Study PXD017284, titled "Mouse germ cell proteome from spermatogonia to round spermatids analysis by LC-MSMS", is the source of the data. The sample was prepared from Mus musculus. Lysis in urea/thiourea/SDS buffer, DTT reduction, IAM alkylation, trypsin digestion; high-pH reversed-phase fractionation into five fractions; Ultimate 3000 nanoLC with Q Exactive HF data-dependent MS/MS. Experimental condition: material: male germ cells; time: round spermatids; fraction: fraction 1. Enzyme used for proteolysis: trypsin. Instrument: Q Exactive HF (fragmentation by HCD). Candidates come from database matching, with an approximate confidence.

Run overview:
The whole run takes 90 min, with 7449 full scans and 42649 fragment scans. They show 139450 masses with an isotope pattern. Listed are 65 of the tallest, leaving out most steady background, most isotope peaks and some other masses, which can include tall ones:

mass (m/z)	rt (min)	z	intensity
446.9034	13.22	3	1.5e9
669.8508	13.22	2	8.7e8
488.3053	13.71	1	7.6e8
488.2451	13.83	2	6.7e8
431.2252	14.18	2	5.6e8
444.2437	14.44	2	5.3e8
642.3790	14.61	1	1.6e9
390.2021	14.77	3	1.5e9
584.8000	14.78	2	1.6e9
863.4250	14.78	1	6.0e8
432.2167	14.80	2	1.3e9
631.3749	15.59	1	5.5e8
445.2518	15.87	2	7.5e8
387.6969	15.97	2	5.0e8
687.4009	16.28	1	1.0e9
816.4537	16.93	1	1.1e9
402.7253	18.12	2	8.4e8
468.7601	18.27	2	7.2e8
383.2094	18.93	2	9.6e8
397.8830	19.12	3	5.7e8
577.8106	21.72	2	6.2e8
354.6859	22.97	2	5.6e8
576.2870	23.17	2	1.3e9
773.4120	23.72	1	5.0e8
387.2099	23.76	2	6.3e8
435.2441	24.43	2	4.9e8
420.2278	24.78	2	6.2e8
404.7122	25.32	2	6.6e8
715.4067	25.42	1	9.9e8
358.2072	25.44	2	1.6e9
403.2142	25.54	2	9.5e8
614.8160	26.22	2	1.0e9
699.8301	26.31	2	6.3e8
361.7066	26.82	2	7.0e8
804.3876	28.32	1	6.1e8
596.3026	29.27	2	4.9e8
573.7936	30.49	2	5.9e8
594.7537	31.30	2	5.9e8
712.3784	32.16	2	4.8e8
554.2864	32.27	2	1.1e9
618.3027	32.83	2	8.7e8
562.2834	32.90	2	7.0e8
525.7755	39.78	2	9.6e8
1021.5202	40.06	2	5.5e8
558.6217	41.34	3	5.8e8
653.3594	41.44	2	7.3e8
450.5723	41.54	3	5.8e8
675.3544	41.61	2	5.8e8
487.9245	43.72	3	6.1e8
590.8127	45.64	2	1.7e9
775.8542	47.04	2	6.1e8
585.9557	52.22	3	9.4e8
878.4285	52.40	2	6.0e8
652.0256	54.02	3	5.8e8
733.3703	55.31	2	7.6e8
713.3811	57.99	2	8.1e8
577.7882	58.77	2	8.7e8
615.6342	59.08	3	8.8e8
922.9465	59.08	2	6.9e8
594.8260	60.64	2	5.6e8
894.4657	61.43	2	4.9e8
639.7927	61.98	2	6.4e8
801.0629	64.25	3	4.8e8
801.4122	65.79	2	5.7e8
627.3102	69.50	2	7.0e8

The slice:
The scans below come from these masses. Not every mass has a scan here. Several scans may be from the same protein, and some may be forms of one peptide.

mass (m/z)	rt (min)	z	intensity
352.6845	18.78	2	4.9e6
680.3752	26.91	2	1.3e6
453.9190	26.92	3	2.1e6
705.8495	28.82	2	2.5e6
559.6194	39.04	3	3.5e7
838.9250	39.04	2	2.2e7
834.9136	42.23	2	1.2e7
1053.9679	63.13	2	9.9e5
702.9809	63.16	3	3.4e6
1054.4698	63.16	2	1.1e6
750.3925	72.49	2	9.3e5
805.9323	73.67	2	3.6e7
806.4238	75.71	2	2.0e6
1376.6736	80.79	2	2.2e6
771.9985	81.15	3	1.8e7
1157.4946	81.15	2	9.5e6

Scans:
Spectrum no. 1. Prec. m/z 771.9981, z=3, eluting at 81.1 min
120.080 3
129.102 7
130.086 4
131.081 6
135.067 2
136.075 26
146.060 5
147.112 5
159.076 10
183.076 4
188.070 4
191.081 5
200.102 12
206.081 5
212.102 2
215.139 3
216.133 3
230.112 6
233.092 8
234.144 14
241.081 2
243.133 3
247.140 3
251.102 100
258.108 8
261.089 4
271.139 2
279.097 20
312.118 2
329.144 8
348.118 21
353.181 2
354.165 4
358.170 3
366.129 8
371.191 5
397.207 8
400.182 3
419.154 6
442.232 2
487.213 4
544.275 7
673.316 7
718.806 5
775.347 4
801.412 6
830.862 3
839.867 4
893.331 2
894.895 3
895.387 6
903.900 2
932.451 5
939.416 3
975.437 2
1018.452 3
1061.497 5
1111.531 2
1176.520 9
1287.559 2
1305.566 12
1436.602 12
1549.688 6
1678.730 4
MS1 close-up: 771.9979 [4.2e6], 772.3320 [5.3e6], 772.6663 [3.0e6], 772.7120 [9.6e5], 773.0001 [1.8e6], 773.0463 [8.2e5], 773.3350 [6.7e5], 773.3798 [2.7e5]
Fragment ions: 120.080 immonium F, 129.102 y1-H2O, 130.086 y1-NH3, 131.081 internal SA-CO, 136.075 immonium Y, 147.112 y1, 159.076 internal SA, 200.102 internal AQ, 212.102 internal SAA-H2O, 215.139 internal EL-CO, 216.133 y2-H2O, 230.112 internal SAA, 234.144 y2, 243.133 internal EL, 251.102 a2, 258.108 internal QE, 261.089 b2-H2O, 271.139 internal AAQ, 279.097 b2, 329.144 internal AQE, 348.118 b3-H2O, 353.181 internal QEL-H2O, 358.170 internal SAAQ, 366.129 b3, 371.191 internal QEL, 397.207 y3, 400.182 internal AAQE, 419.154 b4-H2O, 544.275 y4, 673.316 y5, 718.806 y11 2+, 775.347 y12 2+, 801.412 y6, 830.862 y13-H2O 2+, 839.867 y13 2+, 894.895 y14-H2O 2+, 895.387 y14-NH3 2+, 903.900 y14 2+, 932.451 y7, 939.416 y15 2+, 1018.452 y17 2+, 1061.497 y8, 1176.520 y9, 1287.559 y10-H2O, 1305.566 y10, 1436.602 y11, 1549.688 y12, 1678.730 y13
Best candidate: DYSAAQELMEDEMKEFYSK 0.99
Protein: Tudor domain-containing protein 7 (Tdrd7, Q8K1H1)

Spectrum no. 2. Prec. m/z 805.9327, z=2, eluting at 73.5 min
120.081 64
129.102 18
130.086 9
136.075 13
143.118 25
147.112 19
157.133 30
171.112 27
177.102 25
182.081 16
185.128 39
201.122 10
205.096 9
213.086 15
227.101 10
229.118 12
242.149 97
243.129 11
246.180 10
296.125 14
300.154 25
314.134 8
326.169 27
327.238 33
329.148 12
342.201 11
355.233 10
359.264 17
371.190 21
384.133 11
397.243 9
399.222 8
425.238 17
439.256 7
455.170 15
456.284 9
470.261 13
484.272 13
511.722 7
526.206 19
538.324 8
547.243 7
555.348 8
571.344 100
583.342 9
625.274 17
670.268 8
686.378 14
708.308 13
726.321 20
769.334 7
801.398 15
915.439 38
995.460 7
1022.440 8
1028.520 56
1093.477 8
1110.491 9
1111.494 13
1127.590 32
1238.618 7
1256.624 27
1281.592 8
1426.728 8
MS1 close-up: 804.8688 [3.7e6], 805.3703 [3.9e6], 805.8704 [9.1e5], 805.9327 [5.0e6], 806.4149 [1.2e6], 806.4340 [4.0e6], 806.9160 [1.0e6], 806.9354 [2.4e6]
Fragment ions: 129.102 y1-H2O, 130.086 y1-NH3, 143.118 internal GL-CO, 147.112 y1, 157.133 a2, 171.112 internal GL, 185.128 b2, 201.122 internal EV-CO, 213.086 internal DP, 229.118 internal EV, 242.149 b3, 246.180 y2, 300.154 internal GLE, 326.169 internal PDL, 327.238 a4, 342.201 internal LEV, 355.233 b4, 359.264 y3, 371.190 internal AGLE, 399.222 internal GLEV, 425.238 internal PDLV, 456.284 y4-H2O, 484.272 b5, 555.348 a6, 571.344 y5, 583.342 b6, 801.398 y7, 915.439 y8, 1028.520 y9, 1127.590 y10, 1238.618 y11-H2O, 1256.624 y11, 1426.728 y13
Best candidate: LAGLEVLNDDPDLVK 0.99
Protein: Tudor domain-containing protein 7 (Tdrd7, Q8K1H1)
Apparently also in the isolation window: DMHAAVTPESAIGFY/2 at m/z 804.87, with 182.081 y1, 329.148 y2, 384.133 b3, 455.170 b4, 526.206 b5, 625.274 b6, 726.321 b7, 1110.491 b11

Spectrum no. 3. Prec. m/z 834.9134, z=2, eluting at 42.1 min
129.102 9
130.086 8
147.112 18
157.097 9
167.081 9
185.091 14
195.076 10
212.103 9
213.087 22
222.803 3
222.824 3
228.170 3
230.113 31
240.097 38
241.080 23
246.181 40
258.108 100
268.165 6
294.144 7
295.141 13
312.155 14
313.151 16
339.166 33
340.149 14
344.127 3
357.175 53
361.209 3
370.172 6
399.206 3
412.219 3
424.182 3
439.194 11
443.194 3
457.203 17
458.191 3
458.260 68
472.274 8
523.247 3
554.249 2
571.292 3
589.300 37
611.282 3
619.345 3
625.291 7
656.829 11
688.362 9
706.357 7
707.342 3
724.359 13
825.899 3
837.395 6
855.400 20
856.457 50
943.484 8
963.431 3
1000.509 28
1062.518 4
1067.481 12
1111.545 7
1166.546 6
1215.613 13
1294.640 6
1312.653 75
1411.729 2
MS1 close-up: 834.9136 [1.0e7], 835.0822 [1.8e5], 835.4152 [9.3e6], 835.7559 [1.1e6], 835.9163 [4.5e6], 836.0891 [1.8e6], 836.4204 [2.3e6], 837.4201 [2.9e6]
Fragment ions: 129.102 y1-H2O, 130.086 y1-NH3, 147.112 y1, 157.097 internal PS-CO, 167.081 internal PS-H2O, 185.091 internal PS, 213.087 internal PD, 228.170 y2-H2O, 230.113 a2, 240.097 b2-H2O, 241.080 b2-NH3, 246.181 y2, 258.108 b2, 268.165 internal PAV, 295.141 internal PSQ-H2O, 312.155 internal PDV, 313.151 internal PSQ, 339.166 b3-H2O, 340.149 b3-NH3, 344.127 internal MPD, 357.175 b3, 361.209 y3, 370.172 internal PSQG, 399.206 internal PAVM, 412.219 internal VPSQ, 443.194 internal VMPD, 457.203 internal PSQGS, 458.260 y4, 523.247 b5-H2O, 571.292 y5-H2O, 589.300 y5, 611.282 internal PAVMPD, 656.829 y13 2+, 688.362 y6, 706.357 y14 2+, 856.457 y8, 943.484 y9, 1000.509 y10, 1062.518 b11-H2O, 1111.545 y11-NH3, 1294.640 y13-H2O, 1312.653 y13, 1411.729 y14
Best candidate: QEVPSQGSPAVMPDVK 0.99
Protein: Tudor domain-containing protein 7 (Tdrd7, Q8K1H1)

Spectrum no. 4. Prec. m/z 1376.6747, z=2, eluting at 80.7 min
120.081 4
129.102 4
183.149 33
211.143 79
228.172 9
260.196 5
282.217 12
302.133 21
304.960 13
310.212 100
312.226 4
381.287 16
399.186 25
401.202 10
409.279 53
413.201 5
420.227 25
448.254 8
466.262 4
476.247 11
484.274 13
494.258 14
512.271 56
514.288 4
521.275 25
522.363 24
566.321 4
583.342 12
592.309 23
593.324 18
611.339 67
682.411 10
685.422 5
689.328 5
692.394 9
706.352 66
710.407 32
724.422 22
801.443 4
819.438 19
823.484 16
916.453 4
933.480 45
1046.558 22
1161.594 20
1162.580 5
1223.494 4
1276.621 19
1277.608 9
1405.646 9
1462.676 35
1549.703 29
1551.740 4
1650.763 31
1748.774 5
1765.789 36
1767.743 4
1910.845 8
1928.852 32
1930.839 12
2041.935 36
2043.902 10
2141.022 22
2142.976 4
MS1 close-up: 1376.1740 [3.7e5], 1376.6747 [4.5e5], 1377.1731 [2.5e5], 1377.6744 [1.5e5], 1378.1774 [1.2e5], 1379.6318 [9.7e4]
Fragment ions: 129.102 y1-H2O, 183.149 internal PL-CO, 211.143 internal PL, 260.196 y2, 302.133 b3, 310.212 internal VPL, 312.226 internal LVV, 399.186 b4, 409.279 internal VPLV, 420.227 y3, 484.274 a5, 494.258 b5-H2O, 512.271 b5, 521.275 y4, 522.363 internal PLVVL, 583.342 a6, 592.309 y5, 593.324 b6-H2O, 611.339 b6, 682.411 a7, 685.422 internal PLVVLY, 689.328 y6-NH3, 692.394 b7-H2O, 706.352 y6, 710.407 b7, 819.438 y7, 823.484 b8, 916.453 y8-NH3, 933.480 y8, 1046.558 y9, 1161.594 y10, 1276.621 y11, 1405.646 y12, 1462.676 y13, 1549.703 y14, 1650.763 y15, 1748.774 y16-NH3, 1765.789 y16, 1910.845 y17-H2O, 1928.852 y17, 2041.935 y18, 2141.022 y19, 2142.976 b20-NH3
Best candidate: SDVPLVVLYDTSGEDDININATC[Carbamidomethyl]LK via the M+1 peak 0.99
Protein: Tudor domain-containing protein 7 (Tdrd7, Q8K1H1)

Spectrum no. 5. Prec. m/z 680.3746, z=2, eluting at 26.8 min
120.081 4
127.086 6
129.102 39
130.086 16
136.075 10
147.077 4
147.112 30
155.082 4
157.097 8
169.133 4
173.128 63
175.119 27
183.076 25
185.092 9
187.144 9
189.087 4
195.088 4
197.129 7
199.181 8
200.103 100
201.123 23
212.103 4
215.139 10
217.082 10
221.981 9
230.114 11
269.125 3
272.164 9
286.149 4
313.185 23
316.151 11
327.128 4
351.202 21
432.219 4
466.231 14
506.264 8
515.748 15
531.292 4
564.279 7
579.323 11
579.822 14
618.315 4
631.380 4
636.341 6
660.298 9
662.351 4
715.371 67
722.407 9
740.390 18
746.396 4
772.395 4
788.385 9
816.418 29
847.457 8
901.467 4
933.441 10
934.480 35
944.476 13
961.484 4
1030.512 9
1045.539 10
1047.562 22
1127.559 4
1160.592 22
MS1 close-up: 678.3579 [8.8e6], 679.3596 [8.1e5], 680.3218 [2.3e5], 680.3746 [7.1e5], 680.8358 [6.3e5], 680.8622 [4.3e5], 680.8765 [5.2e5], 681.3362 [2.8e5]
Fragment ions: 129.102 y1-H2O, 130.086 y1-NH3, 147.112 y1, 183.076 b2-NH3, 200.103 b2, 313.185 b3, 631.380 y5, 636.341 y11-NH3 2+, 746.396 y6, 847.457 y7, 934.480 y8, 1047.562 y9
Best candidate: AQIISTDENKIK 0.99
Protein: Tudor domain-containing protein 7 (Tdrd7, Q8K1H1)

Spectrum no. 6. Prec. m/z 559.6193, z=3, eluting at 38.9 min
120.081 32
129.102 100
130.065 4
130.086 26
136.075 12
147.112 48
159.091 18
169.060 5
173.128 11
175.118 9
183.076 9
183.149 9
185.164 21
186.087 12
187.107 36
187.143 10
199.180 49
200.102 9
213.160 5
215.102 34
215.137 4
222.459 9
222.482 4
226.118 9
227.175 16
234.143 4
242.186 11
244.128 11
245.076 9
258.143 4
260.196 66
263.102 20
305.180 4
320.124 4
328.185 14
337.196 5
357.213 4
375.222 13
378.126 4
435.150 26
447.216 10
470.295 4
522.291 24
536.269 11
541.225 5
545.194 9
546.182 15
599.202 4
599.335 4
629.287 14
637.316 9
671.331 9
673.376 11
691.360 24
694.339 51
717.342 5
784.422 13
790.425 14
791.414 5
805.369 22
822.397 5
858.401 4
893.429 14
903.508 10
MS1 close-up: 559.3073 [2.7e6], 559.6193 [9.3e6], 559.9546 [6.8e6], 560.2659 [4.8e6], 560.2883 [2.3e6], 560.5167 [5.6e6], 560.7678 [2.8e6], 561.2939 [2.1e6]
Fragment ions: 120.081 immonium F, 129.102 y1-H2O, 130.086 y1-NH3, 147.112 y1, 186.087 internal GQ, 199.180 a2, 200.102 internal QA, 227.175 b2, 242.186 y2-H2O, 244.128 internal KD, 245.076 internal DE, 260.196 y2, 263.102 internal DF, 320.124 internal GDF, 357.213 y3-H2O, 375.222 y3, 378.126 internal DFD, 435.150 internal GDFD, 447.216 y8 2+, 470.295 b4, 522.291 y4, 599.335 b5, 637.316 y5, 694.339 y6, 784.422 b7, 805.369 y7-NH3, 822.397 y7, 893.429 y8
Best candidate: ILKDEGQAQGDFDIK 0.99
Protein: Tudor domain-containing protein 7 (Tdrd7, Q8K1H1)

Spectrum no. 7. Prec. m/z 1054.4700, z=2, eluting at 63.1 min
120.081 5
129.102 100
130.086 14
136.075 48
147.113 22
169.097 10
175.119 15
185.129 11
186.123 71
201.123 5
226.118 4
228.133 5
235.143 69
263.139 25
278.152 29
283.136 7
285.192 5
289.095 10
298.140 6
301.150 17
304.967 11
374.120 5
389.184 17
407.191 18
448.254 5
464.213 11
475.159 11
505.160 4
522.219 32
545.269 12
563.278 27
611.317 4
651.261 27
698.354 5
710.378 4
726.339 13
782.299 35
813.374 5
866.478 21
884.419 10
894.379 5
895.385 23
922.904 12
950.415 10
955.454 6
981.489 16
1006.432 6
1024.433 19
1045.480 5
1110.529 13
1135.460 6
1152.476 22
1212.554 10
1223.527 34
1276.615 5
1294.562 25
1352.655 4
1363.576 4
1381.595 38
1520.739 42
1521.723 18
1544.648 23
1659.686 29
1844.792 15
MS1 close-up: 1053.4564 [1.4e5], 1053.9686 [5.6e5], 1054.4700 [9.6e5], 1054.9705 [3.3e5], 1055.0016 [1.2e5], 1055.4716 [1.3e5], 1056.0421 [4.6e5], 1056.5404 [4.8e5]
Fragment ions: 129.102 y1-H2O, 130.086 y1-NH3, 136.075 immonium Y, 147.113 y1, 186.123 internal GK, 235.143 a2, 263.139 b2, 278.152 y2, 285.192 internal VGK, 301.150 internal GKD, 374.120 internal EDE, 389.184 y3-H2O, 407.191 y3, 448.254 b4, 464.213 internal GKDY, 505.160 internal MEDE, 522.219 y4, 545.269 b5-H2O, 563.278 b5, 651.261 y5, 726.339 b6, 782.299 y6, 813.374 b7, 884.419 b8, 894.379 y15 2+, 895.385 y7, 922.904 y16 2+, 955.454 b9, 1006.432 y8-H2O, 1024.433 y8, 1135.460 y9-NH3, 1152.476 y9, 1212.554 b11, 1223.527 y10, 1294.562 y11, 1363.576 y12-H2O, 1381.595 y12, 1544.648 y13, 1659.686 y14, 1844.792 y16
Best candidate: YVGKDYSAAQELMEDEMK via the M+1 peak 0.99
Protein: Tudor domain-containing protein 7 (Tdrd7, Q8K1H1)

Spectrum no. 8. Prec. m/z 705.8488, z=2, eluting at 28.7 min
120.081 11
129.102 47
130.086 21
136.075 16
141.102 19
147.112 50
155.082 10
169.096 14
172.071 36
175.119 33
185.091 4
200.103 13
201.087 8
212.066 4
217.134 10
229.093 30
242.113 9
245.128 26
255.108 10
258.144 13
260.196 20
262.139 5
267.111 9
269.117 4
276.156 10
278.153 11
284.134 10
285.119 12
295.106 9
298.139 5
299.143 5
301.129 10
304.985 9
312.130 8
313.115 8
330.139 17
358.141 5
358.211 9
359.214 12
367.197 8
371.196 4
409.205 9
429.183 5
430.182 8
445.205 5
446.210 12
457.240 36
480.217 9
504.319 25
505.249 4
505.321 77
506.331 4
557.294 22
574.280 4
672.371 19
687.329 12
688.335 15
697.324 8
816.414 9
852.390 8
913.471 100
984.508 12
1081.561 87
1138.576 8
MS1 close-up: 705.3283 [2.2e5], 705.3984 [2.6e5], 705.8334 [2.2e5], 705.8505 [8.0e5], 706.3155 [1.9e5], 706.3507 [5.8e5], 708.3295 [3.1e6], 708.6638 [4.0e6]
Fragment ions: 141.102 internal PA-CO, 155.082 internal PG, 169.096 internal PA, 172.071 b2, 175.119 y1, 185.091 internal SP, 201.087 internal AE, 212.066 b3-NH3, 229.093 b3, 242.113 internal PGS, 298.139 internal PAE, 312.130 b4-H2O, 313.115 b4-NH3, 330.139 b4, 358.211 y3-NH3, 367.197 internal TPAP, 371.196 y7-H2O 2+, 457.240 y9 2+, 480.217 b6-H2O, 672.371 y6, 816.414 y8, 913.471 y9, 984.508 y10, 1081.561 y11
Best candidate: NGGTPAPGSPAESLR 0.99
Protein: Tudor domain-containing protein 7 (Tdrd7, Q8K1H1)

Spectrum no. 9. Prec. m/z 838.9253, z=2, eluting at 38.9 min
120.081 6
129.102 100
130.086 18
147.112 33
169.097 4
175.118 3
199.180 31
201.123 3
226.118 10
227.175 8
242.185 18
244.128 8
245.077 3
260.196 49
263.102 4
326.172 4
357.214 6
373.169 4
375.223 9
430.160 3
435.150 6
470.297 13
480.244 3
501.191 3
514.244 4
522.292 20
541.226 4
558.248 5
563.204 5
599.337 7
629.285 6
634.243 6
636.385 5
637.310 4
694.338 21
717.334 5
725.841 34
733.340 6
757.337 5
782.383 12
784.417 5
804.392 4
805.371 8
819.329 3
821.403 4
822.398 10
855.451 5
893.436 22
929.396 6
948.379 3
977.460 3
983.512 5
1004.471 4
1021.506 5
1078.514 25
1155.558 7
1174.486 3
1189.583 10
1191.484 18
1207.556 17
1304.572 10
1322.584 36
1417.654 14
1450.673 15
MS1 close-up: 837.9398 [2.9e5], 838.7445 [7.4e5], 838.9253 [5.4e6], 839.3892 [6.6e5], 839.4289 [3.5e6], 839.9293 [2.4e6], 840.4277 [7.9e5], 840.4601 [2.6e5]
The same neutral mass as scan 6, at another charge and at about the same time. Shared peaks include scan 6's b7, y1, y2, y3, y4, y6, y7 and y8.
Fragment ions: 120.081 immonium F, 129.102 y1-H2O, 130.086 y1-NH3, 147.112 y1, 199.180 a2, 227.175 b2, 242.185 y2-H2O, 244.128 internal KD, 245.077 internal DE, 260.196 y2, 263.102 internal DF, 357.214 y3-H2O, 373.169 internal KDE, 375.223 y3, 435.150 internal GDFD, 470.297 b4, 522.292 y4, 599.337 b5, 694.338 y6, 717.334 y13-NH3 2+, 725.841 y13 2+, 782.383 y14 2+, 784.417 b7, 804.392 y7-H2O, 805.371 y7-NH3, 822.398 y7, 855.451 b8, 893.436 y8, 983.512 b9, 1004.471 y9-NH3, 1078.514 y10, 1155.558 b11, 1207.556 y11, 1304.572 y12-H2O, 1322.584 y12, 1417.654 b13, 1450.673 y13
Best candidate: ILKDEGQAQGDFDIK 0.99
Protein: Tudor domain-containing protein 7 (Tdrd7, Q8K1H1)

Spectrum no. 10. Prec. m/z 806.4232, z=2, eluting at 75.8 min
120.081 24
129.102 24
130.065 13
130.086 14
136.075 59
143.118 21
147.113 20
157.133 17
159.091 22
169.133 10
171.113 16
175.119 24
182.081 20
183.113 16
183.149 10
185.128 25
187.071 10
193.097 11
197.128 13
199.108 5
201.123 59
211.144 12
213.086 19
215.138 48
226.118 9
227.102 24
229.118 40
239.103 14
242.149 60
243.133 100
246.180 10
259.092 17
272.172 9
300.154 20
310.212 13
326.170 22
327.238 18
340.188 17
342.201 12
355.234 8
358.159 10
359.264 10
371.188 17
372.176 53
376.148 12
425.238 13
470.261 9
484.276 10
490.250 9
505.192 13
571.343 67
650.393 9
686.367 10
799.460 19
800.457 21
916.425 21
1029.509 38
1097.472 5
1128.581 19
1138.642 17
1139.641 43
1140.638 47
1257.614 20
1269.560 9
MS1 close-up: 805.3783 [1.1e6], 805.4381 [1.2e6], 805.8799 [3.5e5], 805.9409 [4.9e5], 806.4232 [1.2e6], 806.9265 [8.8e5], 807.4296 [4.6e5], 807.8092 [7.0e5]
Compared with scan 2, the neutral mass is about 0.98 Da heavier. Recurring here: that scan's b2, b3, b4, b5, y1, y2, y3 and y5. Moved by the same mass: that scan's y8 to 916.425, y9 to 1029.509, y10 to 1128.581, y11 to 1257.614.
Fragment ions: 129.102 y1-H2O, 130.086 y1-NH3, 147.113 y1, 157.133 a2, 185.128 b2, 242.149 b3, 246.180 y2, 300.154 internal GLE, 326.170 internal PDL, 327.238 a4, 342.201 internal LEV, 355.234 b4, 359.264 y3, 425.238 internal PDLV, 484.276 b5, 571.343 y5, 686.367 y6, 916.425 y8, 1029.509 y9, 1128.581 y10, 1257.614 y11
Best candidate: LAGLEVLN[Deamidated]DDPDLVK 0.95
Protein: Tudor domain-containing protein 7 (Tdrd7, Q8K1H1)

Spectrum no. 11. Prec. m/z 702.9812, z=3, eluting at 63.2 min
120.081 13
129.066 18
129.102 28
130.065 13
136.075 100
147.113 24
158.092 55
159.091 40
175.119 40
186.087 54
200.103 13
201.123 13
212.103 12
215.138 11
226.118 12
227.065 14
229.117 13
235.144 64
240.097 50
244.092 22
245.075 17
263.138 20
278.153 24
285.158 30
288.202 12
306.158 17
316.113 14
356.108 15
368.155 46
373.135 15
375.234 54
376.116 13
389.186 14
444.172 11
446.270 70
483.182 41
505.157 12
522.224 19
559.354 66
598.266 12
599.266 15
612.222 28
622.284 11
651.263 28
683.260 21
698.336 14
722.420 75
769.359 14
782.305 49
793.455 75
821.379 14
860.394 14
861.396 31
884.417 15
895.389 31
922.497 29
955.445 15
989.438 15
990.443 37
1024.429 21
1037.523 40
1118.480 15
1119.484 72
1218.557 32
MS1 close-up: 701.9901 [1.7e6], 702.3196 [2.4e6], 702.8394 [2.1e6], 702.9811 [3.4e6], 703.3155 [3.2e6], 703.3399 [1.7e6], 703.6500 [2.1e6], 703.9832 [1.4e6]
Fragment ions: 129.102 y1-H2O, 136.075 immonium Y, 147.113 y1, 235.144 a2, 263.138 b2, 278.153 y2, 376.116 internal MED, 389.186 y3-H2O, 505.157 internal MEDE, 522.224 y4, 598.266 b11-NH3 2+, 651.263 y5, 782.305 y6, 884.417 b8, 895.389 y7, 955.445 b9, 1024.429 y8
Best candidate: YVGKDYSAAQELMEDEMK 0.99
Protein: Tudor domain-containing protein 7 (Tdrd7, Q8K1H1)

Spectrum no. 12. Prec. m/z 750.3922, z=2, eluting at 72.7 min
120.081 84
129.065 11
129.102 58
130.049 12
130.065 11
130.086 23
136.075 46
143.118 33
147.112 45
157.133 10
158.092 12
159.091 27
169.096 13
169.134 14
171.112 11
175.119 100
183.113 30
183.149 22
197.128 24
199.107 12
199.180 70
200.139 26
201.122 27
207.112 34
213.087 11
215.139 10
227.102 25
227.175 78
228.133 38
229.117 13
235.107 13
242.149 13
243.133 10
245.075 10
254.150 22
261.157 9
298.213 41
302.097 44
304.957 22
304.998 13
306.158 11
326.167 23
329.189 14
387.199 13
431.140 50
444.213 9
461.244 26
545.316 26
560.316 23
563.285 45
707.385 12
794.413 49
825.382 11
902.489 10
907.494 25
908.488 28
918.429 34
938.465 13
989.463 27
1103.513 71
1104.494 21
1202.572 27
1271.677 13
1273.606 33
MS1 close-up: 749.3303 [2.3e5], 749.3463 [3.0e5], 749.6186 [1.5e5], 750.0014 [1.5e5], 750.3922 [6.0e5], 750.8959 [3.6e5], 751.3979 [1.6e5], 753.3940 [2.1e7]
Fragment ions: 158.092 y1-NH3, 159.091 immonium W, 175.119 y1, 199.180 a2, 227.175 b2, 298.213 b3, 545.316 y4, 918.429 y7, 989.463 y8, 1103.513 y9, 1202.572 y10, 1273.606 y11
Best candidate: LLAVNAEEDAWLR 0.99
Protein: Tudor domain-containing protein 7 (Tdrd7, Q8K1H1)

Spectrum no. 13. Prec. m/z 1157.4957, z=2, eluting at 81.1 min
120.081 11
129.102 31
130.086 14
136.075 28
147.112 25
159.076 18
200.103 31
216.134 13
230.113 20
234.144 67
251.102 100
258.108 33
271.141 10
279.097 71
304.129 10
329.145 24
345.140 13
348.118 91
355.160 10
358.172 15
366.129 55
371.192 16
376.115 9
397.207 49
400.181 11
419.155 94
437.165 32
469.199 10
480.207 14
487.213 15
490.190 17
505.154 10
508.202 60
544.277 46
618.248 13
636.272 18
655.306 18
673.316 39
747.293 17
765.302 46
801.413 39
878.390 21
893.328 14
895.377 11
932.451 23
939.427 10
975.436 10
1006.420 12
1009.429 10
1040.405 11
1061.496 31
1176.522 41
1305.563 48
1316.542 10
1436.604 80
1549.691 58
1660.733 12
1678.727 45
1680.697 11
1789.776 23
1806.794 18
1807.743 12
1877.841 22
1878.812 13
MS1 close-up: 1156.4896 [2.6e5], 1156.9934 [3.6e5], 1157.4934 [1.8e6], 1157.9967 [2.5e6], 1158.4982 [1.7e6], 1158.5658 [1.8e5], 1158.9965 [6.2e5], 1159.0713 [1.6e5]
The same neutral mass as scan 1, in a different charge state and at about the same time. Recurring here: scan 1's y7, y8, y9, y10, y11, y12, y13 and y15 2+.
Fragment ions: 120.081 immonium F, 129.102 y1-H2O, 130.086 y1-NH3, 136.075 immonium Y, 147.112 y1, 159.076 internal SA, 200.103 internal AQ, 216.134 y2-H2O, 230.113 internal SAA, 234.144 y2, 251.102 a2, 258.108 internal QE, 271.141 internal AAQ, 279.097 b2, 329.145 internal AQE, 348.118 b3-H2O, 358.172 internal SAAQ, 366.129 b3, 371.192 internal QEL, 376.115 internal MED, 397.207 y3, 400.181 internal AAQE, 419.155 b4-H2O, 437.165 b4, 480.207 a5, 490.190 b5-H2O, 508.202 b5, 544.277 y4, 618.248 b6-H2O, 655.306 y5-H2O, 673.316 y5, 747.293 b7-H2O, 765.302 b7, 801.413 y6, 878.390 b8, 895.377 y14-NH3 2+, 932.451 y7, 939.427 y15 2+, 1009.429 b9, 1061.496 y8, 1176.522 y9, 1305.563 y10, 1436.604 y11, 1549.691 y12, 1660.733 y13-H2O, 1678.727 y13, 1789.776 y14-NH3, 1806.794 y14, 1877.841 y15
Best candidate: DYSAAQELMEDEMKEFYSK 0.99
Protein: Tudor domain-containing protein 7 (Tdrd7, Q8K1H1)

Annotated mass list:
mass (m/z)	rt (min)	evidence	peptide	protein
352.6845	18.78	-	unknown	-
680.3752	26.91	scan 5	AQIISTDENKIK	Tdrd7
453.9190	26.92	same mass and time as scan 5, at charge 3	AQIISTDENKIK	Tdrd7
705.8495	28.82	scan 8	NGGTPAPGSPAESLR	Tdrd7
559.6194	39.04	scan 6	ILKDEGQAQGDFDIK	Tdrd7
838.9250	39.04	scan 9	ILKDEGQAQGDFDIK	Tdrd7
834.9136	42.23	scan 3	QEVPSQGSPAVMPDVK	Tdrd7
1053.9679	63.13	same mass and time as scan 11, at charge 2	YVGKDYSAAQELMEDEMK	Tdrd7
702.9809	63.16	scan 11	YVGKDYSAAQELMEDEMK	Tdrd7
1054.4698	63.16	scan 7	YVGKDYSAAQELMEDEMK via the M+1 peak	Tdrd7
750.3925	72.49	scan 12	LLAVNAEEDAWLR	Tdrd7
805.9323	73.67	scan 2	LAGLEVLNDDPDLVK	Tdrd7
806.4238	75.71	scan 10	LAGLEVLN[Deamidated]DDPDLVK	Tdrd7
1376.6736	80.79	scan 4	SDVPLVVLYDTSGEDDININATC[Carbamidomethyl]LK via the M+1 peak	Tdrd7
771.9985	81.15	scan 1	DYSAAQELMEDEMKEFYSK	Tdrd7
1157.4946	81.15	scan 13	DYSAAQELMEDEMKEFYSK	Tdrd7

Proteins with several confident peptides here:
- Scans 1, 2, 3, 4, 5, 6, 7, 8, 9, 10, 11, 12 and 13: 9 peptides of Tudor domain-containing protein 7 (Tdrd7, Q8K1H1). These scans cover residues 315-330, 401-415, 470-492, 507-531, 567-581, 600-624 and 852-866 of its 1086 residues.